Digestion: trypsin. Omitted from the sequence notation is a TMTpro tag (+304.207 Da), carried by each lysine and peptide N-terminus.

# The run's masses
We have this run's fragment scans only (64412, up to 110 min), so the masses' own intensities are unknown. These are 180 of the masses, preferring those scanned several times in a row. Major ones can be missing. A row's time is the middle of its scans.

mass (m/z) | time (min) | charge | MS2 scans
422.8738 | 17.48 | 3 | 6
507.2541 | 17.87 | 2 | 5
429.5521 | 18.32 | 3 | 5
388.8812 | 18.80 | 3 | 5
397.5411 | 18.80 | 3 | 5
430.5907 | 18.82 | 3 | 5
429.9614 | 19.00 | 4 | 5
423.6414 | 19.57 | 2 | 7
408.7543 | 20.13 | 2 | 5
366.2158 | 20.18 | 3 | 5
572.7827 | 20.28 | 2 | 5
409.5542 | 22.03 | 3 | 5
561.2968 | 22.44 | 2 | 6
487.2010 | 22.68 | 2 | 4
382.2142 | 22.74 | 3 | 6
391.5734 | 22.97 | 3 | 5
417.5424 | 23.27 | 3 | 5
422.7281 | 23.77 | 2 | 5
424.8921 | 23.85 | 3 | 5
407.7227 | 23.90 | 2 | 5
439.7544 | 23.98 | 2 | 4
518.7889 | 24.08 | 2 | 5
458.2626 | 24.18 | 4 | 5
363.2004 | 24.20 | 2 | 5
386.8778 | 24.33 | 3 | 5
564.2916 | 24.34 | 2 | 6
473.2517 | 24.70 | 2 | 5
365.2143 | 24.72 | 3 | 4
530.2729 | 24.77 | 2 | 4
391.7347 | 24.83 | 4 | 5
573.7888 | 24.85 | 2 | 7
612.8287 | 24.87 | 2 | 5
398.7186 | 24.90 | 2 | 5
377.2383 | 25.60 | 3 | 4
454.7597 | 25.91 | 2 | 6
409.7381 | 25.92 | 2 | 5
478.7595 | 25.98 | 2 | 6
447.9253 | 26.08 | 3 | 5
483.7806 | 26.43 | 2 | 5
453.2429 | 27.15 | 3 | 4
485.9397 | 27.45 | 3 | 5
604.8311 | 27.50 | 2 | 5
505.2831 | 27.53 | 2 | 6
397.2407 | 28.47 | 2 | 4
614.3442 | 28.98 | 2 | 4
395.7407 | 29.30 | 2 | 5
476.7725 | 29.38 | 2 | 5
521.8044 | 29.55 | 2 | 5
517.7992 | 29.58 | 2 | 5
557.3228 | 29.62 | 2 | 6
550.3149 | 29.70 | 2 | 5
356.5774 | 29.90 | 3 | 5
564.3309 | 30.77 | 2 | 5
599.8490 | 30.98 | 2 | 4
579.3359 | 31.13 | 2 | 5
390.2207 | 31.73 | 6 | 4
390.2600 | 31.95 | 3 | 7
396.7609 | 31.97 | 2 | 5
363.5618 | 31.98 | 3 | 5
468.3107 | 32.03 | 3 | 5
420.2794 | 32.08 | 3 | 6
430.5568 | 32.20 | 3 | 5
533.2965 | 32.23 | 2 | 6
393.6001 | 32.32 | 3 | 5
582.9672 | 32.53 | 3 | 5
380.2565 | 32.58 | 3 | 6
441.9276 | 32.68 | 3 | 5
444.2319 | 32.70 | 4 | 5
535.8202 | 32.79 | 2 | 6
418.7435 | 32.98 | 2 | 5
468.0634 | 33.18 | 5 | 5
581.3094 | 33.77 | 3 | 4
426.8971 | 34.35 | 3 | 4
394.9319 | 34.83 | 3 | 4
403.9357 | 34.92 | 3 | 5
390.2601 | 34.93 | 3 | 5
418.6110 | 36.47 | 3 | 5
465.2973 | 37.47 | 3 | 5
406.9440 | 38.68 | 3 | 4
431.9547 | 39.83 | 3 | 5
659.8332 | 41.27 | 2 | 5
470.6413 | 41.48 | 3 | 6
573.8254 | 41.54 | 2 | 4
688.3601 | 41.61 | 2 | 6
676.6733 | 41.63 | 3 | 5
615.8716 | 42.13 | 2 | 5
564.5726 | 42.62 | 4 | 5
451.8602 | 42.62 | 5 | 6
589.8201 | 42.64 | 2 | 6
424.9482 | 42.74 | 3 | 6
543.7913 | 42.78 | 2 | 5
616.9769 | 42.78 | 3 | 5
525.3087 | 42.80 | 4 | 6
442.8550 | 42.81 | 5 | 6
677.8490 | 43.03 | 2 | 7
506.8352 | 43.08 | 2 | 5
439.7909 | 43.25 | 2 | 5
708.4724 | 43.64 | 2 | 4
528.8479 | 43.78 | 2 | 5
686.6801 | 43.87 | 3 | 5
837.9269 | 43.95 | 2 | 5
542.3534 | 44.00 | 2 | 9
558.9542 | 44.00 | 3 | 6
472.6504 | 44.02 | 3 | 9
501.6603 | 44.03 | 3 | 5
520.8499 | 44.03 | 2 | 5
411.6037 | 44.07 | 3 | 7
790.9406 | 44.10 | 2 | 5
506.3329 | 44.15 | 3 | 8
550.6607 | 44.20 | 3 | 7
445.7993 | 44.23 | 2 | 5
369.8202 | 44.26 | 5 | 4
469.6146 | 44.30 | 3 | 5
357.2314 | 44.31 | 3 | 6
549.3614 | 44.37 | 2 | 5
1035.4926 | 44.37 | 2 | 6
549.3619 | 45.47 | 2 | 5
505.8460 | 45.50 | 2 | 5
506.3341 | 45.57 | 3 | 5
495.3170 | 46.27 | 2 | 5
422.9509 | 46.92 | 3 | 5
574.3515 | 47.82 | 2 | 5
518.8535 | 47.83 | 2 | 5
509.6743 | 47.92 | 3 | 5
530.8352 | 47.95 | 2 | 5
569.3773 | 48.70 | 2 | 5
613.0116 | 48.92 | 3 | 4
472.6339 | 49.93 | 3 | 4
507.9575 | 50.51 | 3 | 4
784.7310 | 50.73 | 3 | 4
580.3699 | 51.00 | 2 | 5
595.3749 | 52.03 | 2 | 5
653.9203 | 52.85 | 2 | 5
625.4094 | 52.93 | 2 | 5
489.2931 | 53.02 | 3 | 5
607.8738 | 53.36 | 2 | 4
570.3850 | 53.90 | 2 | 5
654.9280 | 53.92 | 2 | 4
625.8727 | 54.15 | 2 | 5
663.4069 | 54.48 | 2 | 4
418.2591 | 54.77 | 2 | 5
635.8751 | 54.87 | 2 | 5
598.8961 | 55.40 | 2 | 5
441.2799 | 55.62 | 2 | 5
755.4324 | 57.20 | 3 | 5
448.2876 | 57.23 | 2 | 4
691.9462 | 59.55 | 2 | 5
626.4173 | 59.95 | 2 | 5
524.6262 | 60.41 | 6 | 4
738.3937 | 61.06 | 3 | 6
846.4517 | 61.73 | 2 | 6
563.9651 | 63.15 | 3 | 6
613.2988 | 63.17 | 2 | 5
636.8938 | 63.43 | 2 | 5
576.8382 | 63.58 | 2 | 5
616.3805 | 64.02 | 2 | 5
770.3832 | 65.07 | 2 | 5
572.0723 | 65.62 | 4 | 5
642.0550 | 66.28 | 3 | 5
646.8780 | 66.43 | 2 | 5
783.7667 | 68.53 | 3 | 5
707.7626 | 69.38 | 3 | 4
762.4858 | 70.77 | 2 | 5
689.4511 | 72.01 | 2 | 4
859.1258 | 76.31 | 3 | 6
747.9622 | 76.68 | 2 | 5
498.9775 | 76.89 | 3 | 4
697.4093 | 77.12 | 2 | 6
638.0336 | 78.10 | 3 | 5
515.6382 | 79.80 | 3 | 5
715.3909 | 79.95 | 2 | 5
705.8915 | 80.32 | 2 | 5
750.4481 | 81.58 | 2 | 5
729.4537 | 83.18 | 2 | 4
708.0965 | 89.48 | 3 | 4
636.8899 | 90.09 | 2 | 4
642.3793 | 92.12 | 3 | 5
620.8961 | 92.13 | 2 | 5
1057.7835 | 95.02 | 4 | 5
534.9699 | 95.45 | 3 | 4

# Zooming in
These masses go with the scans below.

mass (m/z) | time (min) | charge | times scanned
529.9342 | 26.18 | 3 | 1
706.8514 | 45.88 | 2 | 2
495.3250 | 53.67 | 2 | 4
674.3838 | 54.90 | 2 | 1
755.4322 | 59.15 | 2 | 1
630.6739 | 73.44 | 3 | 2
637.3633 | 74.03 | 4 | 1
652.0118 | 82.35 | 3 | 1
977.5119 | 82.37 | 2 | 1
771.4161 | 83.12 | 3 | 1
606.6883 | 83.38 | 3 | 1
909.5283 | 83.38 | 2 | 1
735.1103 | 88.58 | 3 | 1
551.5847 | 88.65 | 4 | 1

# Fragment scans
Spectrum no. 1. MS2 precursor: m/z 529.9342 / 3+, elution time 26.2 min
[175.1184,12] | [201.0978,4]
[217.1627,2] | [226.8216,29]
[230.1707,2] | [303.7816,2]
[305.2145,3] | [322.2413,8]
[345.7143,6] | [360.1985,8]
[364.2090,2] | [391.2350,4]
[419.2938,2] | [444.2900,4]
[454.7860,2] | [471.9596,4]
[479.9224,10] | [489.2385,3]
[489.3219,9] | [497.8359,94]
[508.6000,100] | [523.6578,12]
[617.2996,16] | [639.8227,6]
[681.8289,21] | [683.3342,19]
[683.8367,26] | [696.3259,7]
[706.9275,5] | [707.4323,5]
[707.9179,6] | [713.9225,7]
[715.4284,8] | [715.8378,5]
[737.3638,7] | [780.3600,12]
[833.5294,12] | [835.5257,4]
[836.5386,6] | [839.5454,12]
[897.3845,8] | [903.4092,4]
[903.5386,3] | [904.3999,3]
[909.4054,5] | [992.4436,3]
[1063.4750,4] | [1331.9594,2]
What each peak is:
precursor-CH4SO+++	508.6000
y6	617.2996
y7	780.3600
y1	175.1184
y3	360.1985
y8	909.4054
y10-CH4SO	1063.4750
tag ion	305.2145
y9-CH4SO	992.4436
y4	489.2385
Best hit: RAM[Oxidation]EYGAENAR - 90%

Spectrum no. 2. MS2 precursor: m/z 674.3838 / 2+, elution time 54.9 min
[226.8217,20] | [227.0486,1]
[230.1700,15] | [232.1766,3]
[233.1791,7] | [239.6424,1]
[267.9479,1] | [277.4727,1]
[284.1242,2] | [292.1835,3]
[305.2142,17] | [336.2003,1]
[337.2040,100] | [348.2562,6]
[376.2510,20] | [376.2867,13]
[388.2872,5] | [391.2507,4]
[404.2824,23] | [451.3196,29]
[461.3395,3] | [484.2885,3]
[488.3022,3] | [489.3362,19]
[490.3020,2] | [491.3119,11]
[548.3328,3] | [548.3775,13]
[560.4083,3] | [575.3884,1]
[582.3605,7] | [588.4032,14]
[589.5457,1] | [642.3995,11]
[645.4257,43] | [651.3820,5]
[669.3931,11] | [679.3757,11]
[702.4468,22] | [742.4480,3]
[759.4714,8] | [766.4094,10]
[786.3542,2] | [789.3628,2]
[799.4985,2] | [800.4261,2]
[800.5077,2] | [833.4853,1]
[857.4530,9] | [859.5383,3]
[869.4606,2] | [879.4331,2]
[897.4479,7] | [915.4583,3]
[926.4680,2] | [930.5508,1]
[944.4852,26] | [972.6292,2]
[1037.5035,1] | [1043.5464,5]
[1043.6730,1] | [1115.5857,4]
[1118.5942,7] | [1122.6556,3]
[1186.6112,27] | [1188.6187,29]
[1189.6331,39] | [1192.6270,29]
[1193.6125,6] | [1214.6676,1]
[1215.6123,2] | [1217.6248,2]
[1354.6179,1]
What each peak is:
y1	451.3196
y6	944.4852
b1	404.2824
tag ion	305.2142
a1	376.2867
y3	669.3931
b2	491.3119
b4	679.3757
b5	766.4094
y5	857.4530
y2	582.3605
b6	897.4479
y3-H2O	651.3820
b3	548.3328
y4	800.4261
y6-H2O	926.4680
b6-H2O	879.4331
Best hit: VSGMSMK - 99%
Probable co-eluting peptide: ALVNPPK/2 at m/z 673.94, with b2 489.3362, b3 588.4032, y3 645.4257, b4 702.4468, y4 759.4714, b5 799.4985

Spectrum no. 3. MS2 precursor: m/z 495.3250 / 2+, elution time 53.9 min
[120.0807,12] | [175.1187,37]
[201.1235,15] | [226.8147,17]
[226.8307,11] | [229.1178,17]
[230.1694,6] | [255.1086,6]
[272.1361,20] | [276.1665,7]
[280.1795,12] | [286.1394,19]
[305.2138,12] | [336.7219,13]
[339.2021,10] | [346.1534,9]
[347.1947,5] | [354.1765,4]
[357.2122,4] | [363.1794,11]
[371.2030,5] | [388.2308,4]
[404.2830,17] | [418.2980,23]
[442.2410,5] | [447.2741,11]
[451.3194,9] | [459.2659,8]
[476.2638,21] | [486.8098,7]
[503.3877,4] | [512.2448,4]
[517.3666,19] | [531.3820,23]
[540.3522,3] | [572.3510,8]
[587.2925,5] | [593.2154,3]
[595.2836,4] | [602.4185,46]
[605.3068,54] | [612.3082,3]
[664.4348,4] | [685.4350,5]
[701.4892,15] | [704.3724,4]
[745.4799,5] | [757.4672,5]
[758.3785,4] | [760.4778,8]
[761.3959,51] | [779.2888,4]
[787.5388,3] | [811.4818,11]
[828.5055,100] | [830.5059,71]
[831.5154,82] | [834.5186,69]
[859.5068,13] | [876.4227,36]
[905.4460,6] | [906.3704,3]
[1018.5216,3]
What each peak is:
b3	602.4185
y1	175.1187
b2	531.3820
b1	418.2980
tag ion	305.2138
y6	572.3510
y5	459.2659
precursor-NH3++	486.8098
y4-NH3	371.2030
y5-NH3	442.2410
y4	388.2308
a2	503.3877
Best hit: LLAGVGR - 25%; else LIAGVGR - 10%; else another sequence or form - 65%
The sequence fits with Ile and with Leu.

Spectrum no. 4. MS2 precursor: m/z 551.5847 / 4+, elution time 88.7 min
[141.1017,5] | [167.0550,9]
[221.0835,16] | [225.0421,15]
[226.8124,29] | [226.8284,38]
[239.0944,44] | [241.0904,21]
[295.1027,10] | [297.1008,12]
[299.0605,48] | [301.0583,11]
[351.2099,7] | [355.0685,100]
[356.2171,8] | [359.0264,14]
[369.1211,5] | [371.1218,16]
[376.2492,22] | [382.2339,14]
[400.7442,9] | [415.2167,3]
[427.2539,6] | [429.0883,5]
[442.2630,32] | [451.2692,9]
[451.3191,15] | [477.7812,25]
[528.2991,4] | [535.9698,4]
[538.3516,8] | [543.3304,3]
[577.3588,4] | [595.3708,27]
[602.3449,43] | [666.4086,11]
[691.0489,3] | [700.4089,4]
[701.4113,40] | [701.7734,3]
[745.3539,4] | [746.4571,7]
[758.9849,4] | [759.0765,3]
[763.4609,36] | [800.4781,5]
What each peak is:
b3	602.3449
b4	701.4113
y5	763.4609
y3	595.3708
b1	376.2492
y1	451.3191
y5++	382.2339
y4	666.4086
internal-LIE	356.2171
y2	538.3516
internal-ALIE	427.2539
b5	800.4781
y3-H2O	577.3588
Best hit: APEVVTALIEIPAGSK - 99%

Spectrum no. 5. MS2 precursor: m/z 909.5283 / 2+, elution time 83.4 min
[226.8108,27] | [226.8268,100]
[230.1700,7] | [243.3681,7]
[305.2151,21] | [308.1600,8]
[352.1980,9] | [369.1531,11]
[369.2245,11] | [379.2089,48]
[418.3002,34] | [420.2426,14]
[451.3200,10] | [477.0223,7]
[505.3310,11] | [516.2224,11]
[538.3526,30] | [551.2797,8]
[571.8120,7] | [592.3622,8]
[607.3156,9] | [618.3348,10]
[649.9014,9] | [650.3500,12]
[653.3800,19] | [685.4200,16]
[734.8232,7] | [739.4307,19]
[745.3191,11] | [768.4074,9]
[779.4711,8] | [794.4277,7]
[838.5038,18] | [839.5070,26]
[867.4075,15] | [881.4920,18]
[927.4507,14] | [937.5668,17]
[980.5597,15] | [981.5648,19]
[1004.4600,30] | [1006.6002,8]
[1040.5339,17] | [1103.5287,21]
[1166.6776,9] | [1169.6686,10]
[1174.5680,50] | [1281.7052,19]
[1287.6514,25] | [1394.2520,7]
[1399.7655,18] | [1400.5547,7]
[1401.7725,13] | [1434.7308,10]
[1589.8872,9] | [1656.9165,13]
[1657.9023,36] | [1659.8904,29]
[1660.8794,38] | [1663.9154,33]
What each peak is:
b1	418.3002
y2	538.3526
tag ion	305.2151
y3	653.3800
b4	739.4307
b5	838.5038
y5	881.4920
b6	937.5668
y6	980.5597
b2	505.3310
y1	451.3200
y4	768.4074
b3	592.3622
Best hit: LSSFVVLDDSK - 99%

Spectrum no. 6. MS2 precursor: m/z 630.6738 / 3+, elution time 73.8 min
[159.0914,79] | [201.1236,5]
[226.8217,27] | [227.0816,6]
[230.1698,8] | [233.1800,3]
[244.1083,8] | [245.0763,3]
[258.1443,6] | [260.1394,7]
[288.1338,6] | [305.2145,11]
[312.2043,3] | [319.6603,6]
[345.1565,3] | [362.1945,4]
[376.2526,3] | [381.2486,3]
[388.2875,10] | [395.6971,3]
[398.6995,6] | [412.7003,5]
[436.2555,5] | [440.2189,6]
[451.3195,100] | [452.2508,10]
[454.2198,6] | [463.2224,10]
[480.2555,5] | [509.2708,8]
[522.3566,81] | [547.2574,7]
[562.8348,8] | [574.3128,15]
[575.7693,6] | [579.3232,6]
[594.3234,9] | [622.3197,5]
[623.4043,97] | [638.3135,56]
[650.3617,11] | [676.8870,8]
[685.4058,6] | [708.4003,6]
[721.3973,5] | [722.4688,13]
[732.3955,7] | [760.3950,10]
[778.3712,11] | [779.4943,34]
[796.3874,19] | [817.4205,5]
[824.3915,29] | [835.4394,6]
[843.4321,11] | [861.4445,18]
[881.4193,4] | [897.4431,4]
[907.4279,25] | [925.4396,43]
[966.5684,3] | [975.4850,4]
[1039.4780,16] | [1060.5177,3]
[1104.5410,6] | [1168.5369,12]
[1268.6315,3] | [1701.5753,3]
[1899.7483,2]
What each peak is:
y1	451.3195
y3	623.4043
y2	522.3566
imm. W	159.0914
b3	638.3135
b5	925.4396
y5	779.4943
b4	824.3915
b5-H2O	907.4279
b5-CH4SO	861.4445
b3-CH4SO	574.3128
y4	722.4688
b7	1168.5369
tag ion	305.2145
b4-CH4SO	760.3950
b1	452.2508
internal-WG	244.1083
b2	509.2708
internal-WT-CO	260.1394
b7-CH4SO	1104.5410
internal-GVT	258.1443
internal-WT	288.1338
internal-VT	201.1236
a5	897.4431
y3++	312.2043
internal-TWG	345.1565
y5-H2O++	381.2486
Best hit: M[Oxidation]GEWTWGVTAK - 99%
Probable co-eluting peptide: MASFSSAANAAVAAYR/3 at m/z 631.33, with y4 480.2555, y5 579.3232, b3 594.3234, y6 650.3617, y7 721.3973, y8 835.4394

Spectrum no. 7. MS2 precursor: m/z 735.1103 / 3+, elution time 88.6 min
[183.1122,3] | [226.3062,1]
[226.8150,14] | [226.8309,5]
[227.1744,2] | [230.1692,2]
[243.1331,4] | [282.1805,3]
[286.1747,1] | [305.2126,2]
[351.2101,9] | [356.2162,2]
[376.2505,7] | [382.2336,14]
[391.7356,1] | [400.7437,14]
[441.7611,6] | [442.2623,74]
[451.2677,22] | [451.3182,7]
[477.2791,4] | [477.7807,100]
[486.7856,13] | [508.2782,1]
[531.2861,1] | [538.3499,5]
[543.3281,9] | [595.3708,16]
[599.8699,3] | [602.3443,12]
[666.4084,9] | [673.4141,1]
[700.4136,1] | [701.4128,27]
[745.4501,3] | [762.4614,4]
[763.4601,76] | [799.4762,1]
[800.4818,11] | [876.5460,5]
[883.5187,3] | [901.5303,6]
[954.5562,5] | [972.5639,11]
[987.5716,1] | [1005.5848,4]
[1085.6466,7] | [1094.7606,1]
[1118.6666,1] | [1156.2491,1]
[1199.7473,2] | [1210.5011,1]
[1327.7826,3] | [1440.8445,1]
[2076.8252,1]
The same neutral mass as scan 4, at another charge and at about the same time. Shared peaks include that scan's b4, b5, y1, y2, y3, y4, y5 and y5++.
What each peak is:
y5	763.4601
b4	701.4128
y3	595.3708
y5++	382.2336
b3	602.3443
b7	972.5639
b5	800.4818
y4	666.4084
b1	376.2505
b8	1085.6466
y1	451.3182
b6	901.5303
y6	876.5460
y2	538.3499
b7-H2O	954.5562
internal-IE	243.1331
y7	1005.5848
b6-H2O	883.5187
y5-H2O	745.4501
b10	1327.7826
internal-IPA	282.1805
internal-LI	227.1744
internal-LIE	356.2162
tag ion	305.2126
y8	1118.6666
internal-TAL	286.1747
a4	673.4141
y7-H2O	987.5716
b11	1440.8445
Best hit: APEVVTALIEIPAGSK - 99%

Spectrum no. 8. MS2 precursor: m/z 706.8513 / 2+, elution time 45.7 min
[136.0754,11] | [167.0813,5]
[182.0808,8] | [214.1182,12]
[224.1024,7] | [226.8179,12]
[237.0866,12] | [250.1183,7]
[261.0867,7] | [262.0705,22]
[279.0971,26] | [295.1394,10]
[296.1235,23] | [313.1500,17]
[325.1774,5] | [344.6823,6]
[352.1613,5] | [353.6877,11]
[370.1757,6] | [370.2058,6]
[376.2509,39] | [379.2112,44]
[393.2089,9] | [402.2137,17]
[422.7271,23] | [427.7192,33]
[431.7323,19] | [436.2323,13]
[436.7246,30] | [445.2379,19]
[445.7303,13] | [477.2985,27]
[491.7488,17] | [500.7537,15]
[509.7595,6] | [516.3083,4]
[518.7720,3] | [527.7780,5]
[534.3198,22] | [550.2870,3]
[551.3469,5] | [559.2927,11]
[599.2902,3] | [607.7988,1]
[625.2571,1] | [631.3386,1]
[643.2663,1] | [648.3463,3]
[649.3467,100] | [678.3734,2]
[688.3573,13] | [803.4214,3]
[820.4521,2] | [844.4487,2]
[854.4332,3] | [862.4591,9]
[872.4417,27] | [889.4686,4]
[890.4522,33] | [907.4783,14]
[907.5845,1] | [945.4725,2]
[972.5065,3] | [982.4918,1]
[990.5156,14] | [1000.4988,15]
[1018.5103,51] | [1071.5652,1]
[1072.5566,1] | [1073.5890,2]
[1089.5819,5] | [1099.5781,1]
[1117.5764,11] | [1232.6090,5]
What each peak is:
b4	649.3467
b8	1018.5103
b1	376.2509
b7	890.4522
b7-H2O	872.4417
b2	477.2985
y2-NH3	279.0971
y2	296.1235
b3	534.3198
internal-PSQ	313.1500
b8-H2O	1000.4988
a8	990.5156
b5-H2O	688.3573
internal-VN	214.1182
b9	1117.5764
imm. Y	136.0754
internal-PSQ-H2O	295.1394
a7	862.4591
y1	182.0808
a9	1089.5819
b3-H2O	516.3083
b6	803.4214
b9-H2O	1099.5781
b4-H2O	631.3386
Best hit: ATGDGPSQVNY - 99%

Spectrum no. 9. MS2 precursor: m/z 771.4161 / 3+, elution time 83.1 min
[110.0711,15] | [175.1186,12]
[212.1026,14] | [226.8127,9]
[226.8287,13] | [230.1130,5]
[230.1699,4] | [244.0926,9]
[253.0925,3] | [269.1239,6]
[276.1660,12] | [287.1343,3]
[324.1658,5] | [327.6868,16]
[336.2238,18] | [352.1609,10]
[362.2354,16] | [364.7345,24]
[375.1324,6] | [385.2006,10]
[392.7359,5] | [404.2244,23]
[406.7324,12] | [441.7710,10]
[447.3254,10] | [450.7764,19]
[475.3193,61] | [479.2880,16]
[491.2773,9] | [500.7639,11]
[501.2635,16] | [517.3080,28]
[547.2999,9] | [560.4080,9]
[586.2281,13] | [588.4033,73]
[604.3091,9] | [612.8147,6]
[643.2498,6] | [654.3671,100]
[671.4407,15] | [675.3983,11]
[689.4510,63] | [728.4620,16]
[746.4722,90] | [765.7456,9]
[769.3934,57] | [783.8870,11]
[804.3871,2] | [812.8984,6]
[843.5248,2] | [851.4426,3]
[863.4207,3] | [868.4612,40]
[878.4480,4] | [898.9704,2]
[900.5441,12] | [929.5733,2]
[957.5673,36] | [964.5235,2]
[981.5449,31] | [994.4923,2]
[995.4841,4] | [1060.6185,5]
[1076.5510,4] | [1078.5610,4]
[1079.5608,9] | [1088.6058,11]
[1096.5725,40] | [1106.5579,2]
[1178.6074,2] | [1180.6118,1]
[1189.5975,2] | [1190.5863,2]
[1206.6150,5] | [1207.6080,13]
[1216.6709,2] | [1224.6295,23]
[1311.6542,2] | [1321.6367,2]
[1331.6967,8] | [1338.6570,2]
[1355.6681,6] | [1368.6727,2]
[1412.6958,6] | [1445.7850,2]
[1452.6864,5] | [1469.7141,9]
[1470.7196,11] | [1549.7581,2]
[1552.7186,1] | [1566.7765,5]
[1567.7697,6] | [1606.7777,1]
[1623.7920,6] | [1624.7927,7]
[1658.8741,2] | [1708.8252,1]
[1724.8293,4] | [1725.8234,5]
What each peak is:
y5	654.3671
b5	746.4722
b3	588.4033
b4	689.4510
b2	475.3193
y6	769.3934
y7	868.4612
y9	1096.5725
b8	957.5673
y8	981.5449
y4	517.3080
y10	1224.6295
y3	404.2244
y5++	327.6868
b5-H2O	728.4620
b1	362.2354
b4-H2O	671.4407
imm. H	110.0711
internal-GPG	212.1026
y10-NH3	1207.6080
internal-PGGMQD	586.2281
b7	900.5441
y1	175.1186
y2	276.1660
b9	1088.6058
y14++	783.8870
y13 13C	1470.7196
a2	447.3254
internal-VDH	352.1609
y6++	385.2006
y8++	491.2773
a3	560.4080
precursor-NH3+++	765.7456
y10-NH3++	604.3091
internal-QD	244.0926
y13	1469.7141
b11	1331.6967
y15 13C	1624.7927
y12	1412.6958
internal-MQD	375.1324
y11	1355.6681
y14 13C	1567.7697
y10++	612.8147
internal-GPGG	269.1239
y15	1623.7920
y14	1566.7765
internal-QT	230.1130
y16 13C	1725.8234
y10-H2O	1206.6150
a9	1060.6185
y13-NH3	1452.6864
y16	1724.8293
y9-H2O	1078.5610
internal-DH	253.0925
y7-NH3	851.4426
b6	843.5248
a8	929.5733
y8-NH3	964.5235
b14	1658.8741
y11-NH3	1338.6570
b10	1216.6709
Best hit: GLLTGPGGMQDLVDHLQTR - 99%

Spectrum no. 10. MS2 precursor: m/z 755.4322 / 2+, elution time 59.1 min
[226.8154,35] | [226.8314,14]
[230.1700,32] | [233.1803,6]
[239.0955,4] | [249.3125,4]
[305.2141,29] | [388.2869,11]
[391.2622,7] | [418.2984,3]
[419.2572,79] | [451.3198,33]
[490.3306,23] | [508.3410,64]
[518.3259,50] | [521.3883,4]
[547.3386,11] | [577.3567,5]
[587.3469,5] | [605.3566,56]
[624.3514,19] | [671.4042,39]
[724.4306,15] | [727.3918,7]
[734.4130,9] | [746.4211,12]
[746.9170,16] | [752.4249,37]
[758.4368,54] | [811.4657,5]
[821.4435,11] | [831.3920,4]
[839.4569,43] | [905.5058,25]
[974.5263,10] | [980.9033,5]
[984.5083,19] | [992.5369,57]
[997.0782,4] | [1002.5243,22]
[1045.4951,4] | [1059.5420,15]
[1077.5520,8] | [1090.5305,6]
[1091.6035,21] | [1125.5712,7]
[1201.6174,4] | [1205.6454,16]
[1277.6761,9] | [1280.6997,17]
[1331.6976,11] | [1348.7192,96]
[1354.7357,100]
What each peak is:
b1	419.2572
y2	508.3410
y6	992.5369
b3	605.3566
y4	758.4368
b2	518.3259
b5	839.4569
y3	671.4042
b4	752.4249
y1	451.3198
tag ion	305.2141
y5	905.5058
a2	490.3306
b6	1002.5243
y7	1091.6035
b6-H2O	984.5083
precursor-NH3++	746.9170
a4	724.4306
b7	1059.5420
precursor-H2O++	746.4211
b5-H2O	821.4435
y6-H2O	974.5263
b4-H2O	734.4130
a1	391.2622
a3	577.3567
a5	811.4657
b3-H2O	587.3469
Best hit: NVSFSYGK - 99%

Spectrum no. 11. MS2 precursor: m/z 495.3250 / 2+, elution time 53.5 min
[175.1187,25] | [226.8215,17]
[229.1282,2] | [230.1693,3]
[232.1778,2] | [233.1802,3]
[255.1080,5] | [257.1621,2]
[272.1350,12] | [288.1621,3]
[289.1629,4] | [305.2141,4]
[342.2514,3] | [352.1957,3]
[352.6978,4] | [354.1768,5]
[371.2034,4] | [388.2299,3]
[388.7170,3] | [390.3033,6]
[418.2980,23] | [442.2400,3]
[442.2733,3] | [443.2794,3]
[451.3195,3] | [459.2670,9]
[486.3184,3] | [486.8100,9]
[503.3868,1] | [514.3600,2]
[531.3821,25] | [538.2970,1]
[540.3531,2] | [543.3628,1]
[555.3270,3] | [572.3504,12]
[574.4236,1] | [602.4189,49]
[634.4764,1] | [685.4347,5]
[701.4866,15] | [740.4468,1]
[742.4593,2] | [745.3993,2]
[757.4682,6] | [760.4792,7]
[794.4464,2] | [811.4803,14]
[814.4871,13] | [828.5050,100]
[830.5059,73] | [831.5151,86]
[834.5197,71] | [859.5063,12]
What each peak is:
b3	602.4189
y1	175.1187
b2	531.3821
b1	418.2980
b4	701.4866
y6	572.3504
y3-NH3	272.1350
y5	459.2670
precursor-NH3++	486.8100
a1	390.3033
y4-NH3	371.2034
tag ion	305.2141
y3	289.1629
y5-NH3	442.2400
precursor-H2O++	486.3184
y4	388.2299
y6-NH3	555.3270
a3	574.4236
a2	503.3868
Best hit: LIAVGGR - 15%; else LLAGVGR - 10%; else another sequence or form - 75%

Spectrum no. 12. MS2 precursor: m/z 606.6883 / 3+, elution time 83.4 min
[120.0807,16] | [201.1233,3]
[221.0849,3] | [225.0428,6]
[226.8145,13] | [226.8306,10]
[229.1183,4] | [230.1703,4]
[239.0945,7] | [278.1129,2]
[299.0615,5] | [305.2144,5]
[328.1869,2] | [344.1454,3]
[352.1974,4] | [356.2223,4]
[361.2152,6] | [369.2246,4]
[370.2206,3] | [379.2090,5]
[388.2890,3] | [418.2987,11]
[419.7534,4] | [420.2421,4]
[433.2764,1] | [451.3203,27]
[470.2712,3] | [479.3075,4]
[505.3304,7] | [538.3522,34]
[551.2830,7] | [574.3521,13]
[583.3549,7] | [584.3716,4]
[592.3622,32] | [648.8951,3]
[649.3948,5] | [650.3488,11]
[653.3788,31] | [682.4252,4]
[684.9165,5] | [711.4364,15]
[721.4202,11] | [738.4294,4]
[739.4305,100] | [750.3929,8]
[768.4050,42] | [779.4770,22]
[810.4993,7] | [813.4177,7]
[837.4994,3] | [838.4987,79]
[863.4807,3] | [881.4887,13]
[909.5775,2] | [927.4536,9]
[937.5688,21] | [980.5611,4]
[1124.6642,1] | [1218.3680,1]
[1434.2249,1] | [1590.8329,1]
Same neutral mass as scan 5, in a different charge state and at about the same time. Shared peaks include that scan's b5, b6, y1, y2, y3, y4, y5 and y6.
What each peak is:
b4	739.4305
b5	838.4987
y4	768.4050
y2	538.3522
b3	592.3622
y3	653.3788
y1	451.3203
b6	937.5688
imm. F	120.0807
a4	711.4364
b3-H2O	574.3521
y5	881.4887
b4-H2O	721.4202
b1	418.2987
y4-H2O	750.3929
a5	810.4993
b2	505.3304
tag ion	305.2144
y6	980.5611
internal-LD	229.1183
internal-LD-CO	201.1233
internal-LDD	344.1454
y5-H2O	863.4807
a6	909.5775
internal-VLD	328.1869
Best hit: LSSFVVLDDSK - 99%
Probable co-eluting peptide: DMVYNLPVLTPPR/3 at m/z 607.01, with y3 369.2246, y4 470.2712, b2 551.2830, y5 583.3549, b3 650.3488, y6 682.4252, y7 779.4770, b4 813.4177, b5 927.4536

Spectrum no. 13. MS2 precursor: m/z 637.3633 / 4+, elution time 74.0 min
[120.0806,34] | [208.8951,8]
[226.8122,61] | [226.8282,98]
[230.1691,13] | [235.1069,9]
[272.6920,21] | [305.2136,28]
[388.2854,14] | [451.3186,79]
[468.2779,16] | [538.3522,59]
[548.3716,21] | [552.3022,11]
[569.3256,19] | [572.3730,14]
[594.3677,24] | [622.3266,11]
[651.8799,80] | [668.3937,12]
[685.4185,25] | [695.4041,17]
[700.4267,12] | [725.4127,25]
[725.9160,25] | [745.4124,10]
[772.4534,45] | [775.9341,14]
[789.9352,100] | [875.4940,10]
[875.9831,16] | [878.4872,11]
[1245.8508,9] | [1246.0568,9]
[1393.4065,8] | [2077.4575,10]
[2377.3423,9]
What each peak is:
b8++	789.9352
b6++	651.8799
y1	451.3186
y2	538.3522
y4	772.4534
imm. F	120.0806
tag ion	305.2136
b7++ 13C	725.9160
y3	685.4185
b7++	725.4127
b5++	594.3677
b2	569.3256
internal-KDF	695.4041
b1	468.2779
b3	668.3937
internal-SF	235.1069
Best hit: YTVSKDFEPVSFSK - 99%

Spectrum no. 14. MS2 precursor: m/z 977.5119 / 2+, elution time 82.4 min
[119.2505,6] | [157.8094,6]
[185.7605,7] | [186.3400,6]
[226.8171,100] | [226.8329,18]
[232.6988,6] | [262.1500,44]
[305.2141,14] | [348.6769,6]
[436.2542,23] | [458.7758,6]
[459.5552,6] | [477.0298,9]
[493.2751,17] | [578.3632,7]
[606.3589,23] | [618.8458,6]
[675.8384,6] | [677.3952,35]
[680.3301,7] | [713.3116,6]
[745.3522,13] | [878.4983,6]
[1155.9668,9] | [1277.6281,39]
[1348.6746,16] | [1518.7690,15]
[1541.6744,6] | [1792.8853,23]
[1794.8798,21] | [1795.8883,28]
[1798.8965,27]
What each peak is:
y2	262.1500
y11	1277.6281
b4	677.3952
b1	436.2542
b3	606.3589
b2	493.2751
y12	1348.6746
y14	1518.7690
tag ion	305.2141
y6	680.3301
a3	578.3632
Best hit: MGIAPQQMLFVGDSR - 90%

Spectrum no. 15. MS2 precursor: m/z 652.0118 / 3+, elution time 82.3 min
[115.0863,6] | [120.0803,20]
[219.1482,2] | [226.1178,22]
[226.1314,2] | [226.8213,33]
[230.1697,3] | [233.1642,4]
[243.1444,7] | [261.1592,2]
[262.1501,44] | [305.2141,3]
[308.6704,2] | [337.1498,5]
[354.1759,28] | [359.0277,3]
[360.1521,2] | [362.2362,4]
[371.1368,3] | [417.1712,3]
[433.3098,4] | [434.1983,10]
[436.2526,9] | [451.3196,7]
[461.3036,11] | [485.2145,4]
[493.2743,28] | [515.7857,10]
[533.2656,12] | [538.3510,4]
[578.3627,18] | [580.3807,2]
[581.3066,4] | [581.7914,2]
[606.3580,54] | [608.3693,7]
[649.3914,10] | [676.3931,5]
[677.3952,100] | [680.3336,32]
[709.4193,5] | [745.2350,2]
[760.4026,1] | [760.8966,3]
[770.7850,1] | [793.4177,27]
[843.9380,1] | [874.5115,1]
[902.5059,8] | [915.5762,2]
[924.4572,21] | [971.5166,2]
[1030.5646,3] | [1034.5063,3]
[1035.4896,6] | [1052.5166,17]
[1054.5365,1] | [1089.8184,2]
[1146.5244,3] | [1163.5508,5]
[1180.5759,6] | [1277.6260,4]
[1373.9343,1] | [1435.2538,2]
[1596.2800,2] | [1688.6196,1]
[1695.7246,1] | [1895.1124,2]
Same neutral mass as scan 14, at another charge and at about the same time. Shared peaks include scan 14's b1, b2, b3, b4, y2, y6 and y11.
What each peak is:
b4	677.3952
b3	606.3580
y2	262.1501
y6	680.3336
b2	493.2743
internal-PQQ	354.1759
y7	793.4177
internal-PQ	226.1178
y8	924.4572
imm. F	120.0803
a3	578.3627
y9	1052.5166
y5	533.2656
y4	434.1983
b1	436.2526
b6	902.5059
y9-NH3	1035.4896
y10	1180.5759
y10-NH3	1163.5508
internal-LF-CO	233.1642
y11	1277.6260
internal-PQQM	485.2145
b7	1030.5646
tag ion	305.2141
y9-H2O	1034.5063
y4-NH3	417.1712
internal-LF	261.1592
y10-H2O++	581.7914
y3-NH3	360.1521
a6	874.5115
Best hit: MGIAPQQMLFVGDSR - 99%

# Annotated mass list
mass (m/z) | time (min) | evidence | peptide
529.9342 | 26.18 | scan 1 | RAM[Oxidation]EYGAENAR
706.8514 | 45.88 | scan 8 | ATGDGPSQVNY
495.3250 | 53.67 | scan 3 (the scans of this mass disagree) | LLAGVGR (only a guess)
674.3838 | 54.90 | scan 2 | VSGMSMK
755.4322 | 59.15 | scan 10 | NVSFSYGK
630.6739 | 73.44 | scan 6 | M[Oxidation]GEWTWGVTAK
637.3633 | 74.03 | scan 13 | YTVSKDFEPVSFSK
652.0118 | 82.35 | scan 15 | MGIAPQQMLFVGDSR
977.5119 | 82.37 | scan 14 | MGIAPQQMLFVGDSR
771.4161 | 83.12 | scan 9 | GLLTGPGGMQDLVDHLQTR
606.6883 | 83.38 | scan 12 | LSSFVVLDDSK
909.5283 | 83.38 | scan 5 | LSSFVVLDDSK
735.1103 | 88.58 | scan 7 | APEVVTALIEIPAGSK
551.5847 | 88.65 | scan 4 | APEVVTALIEIPAGSK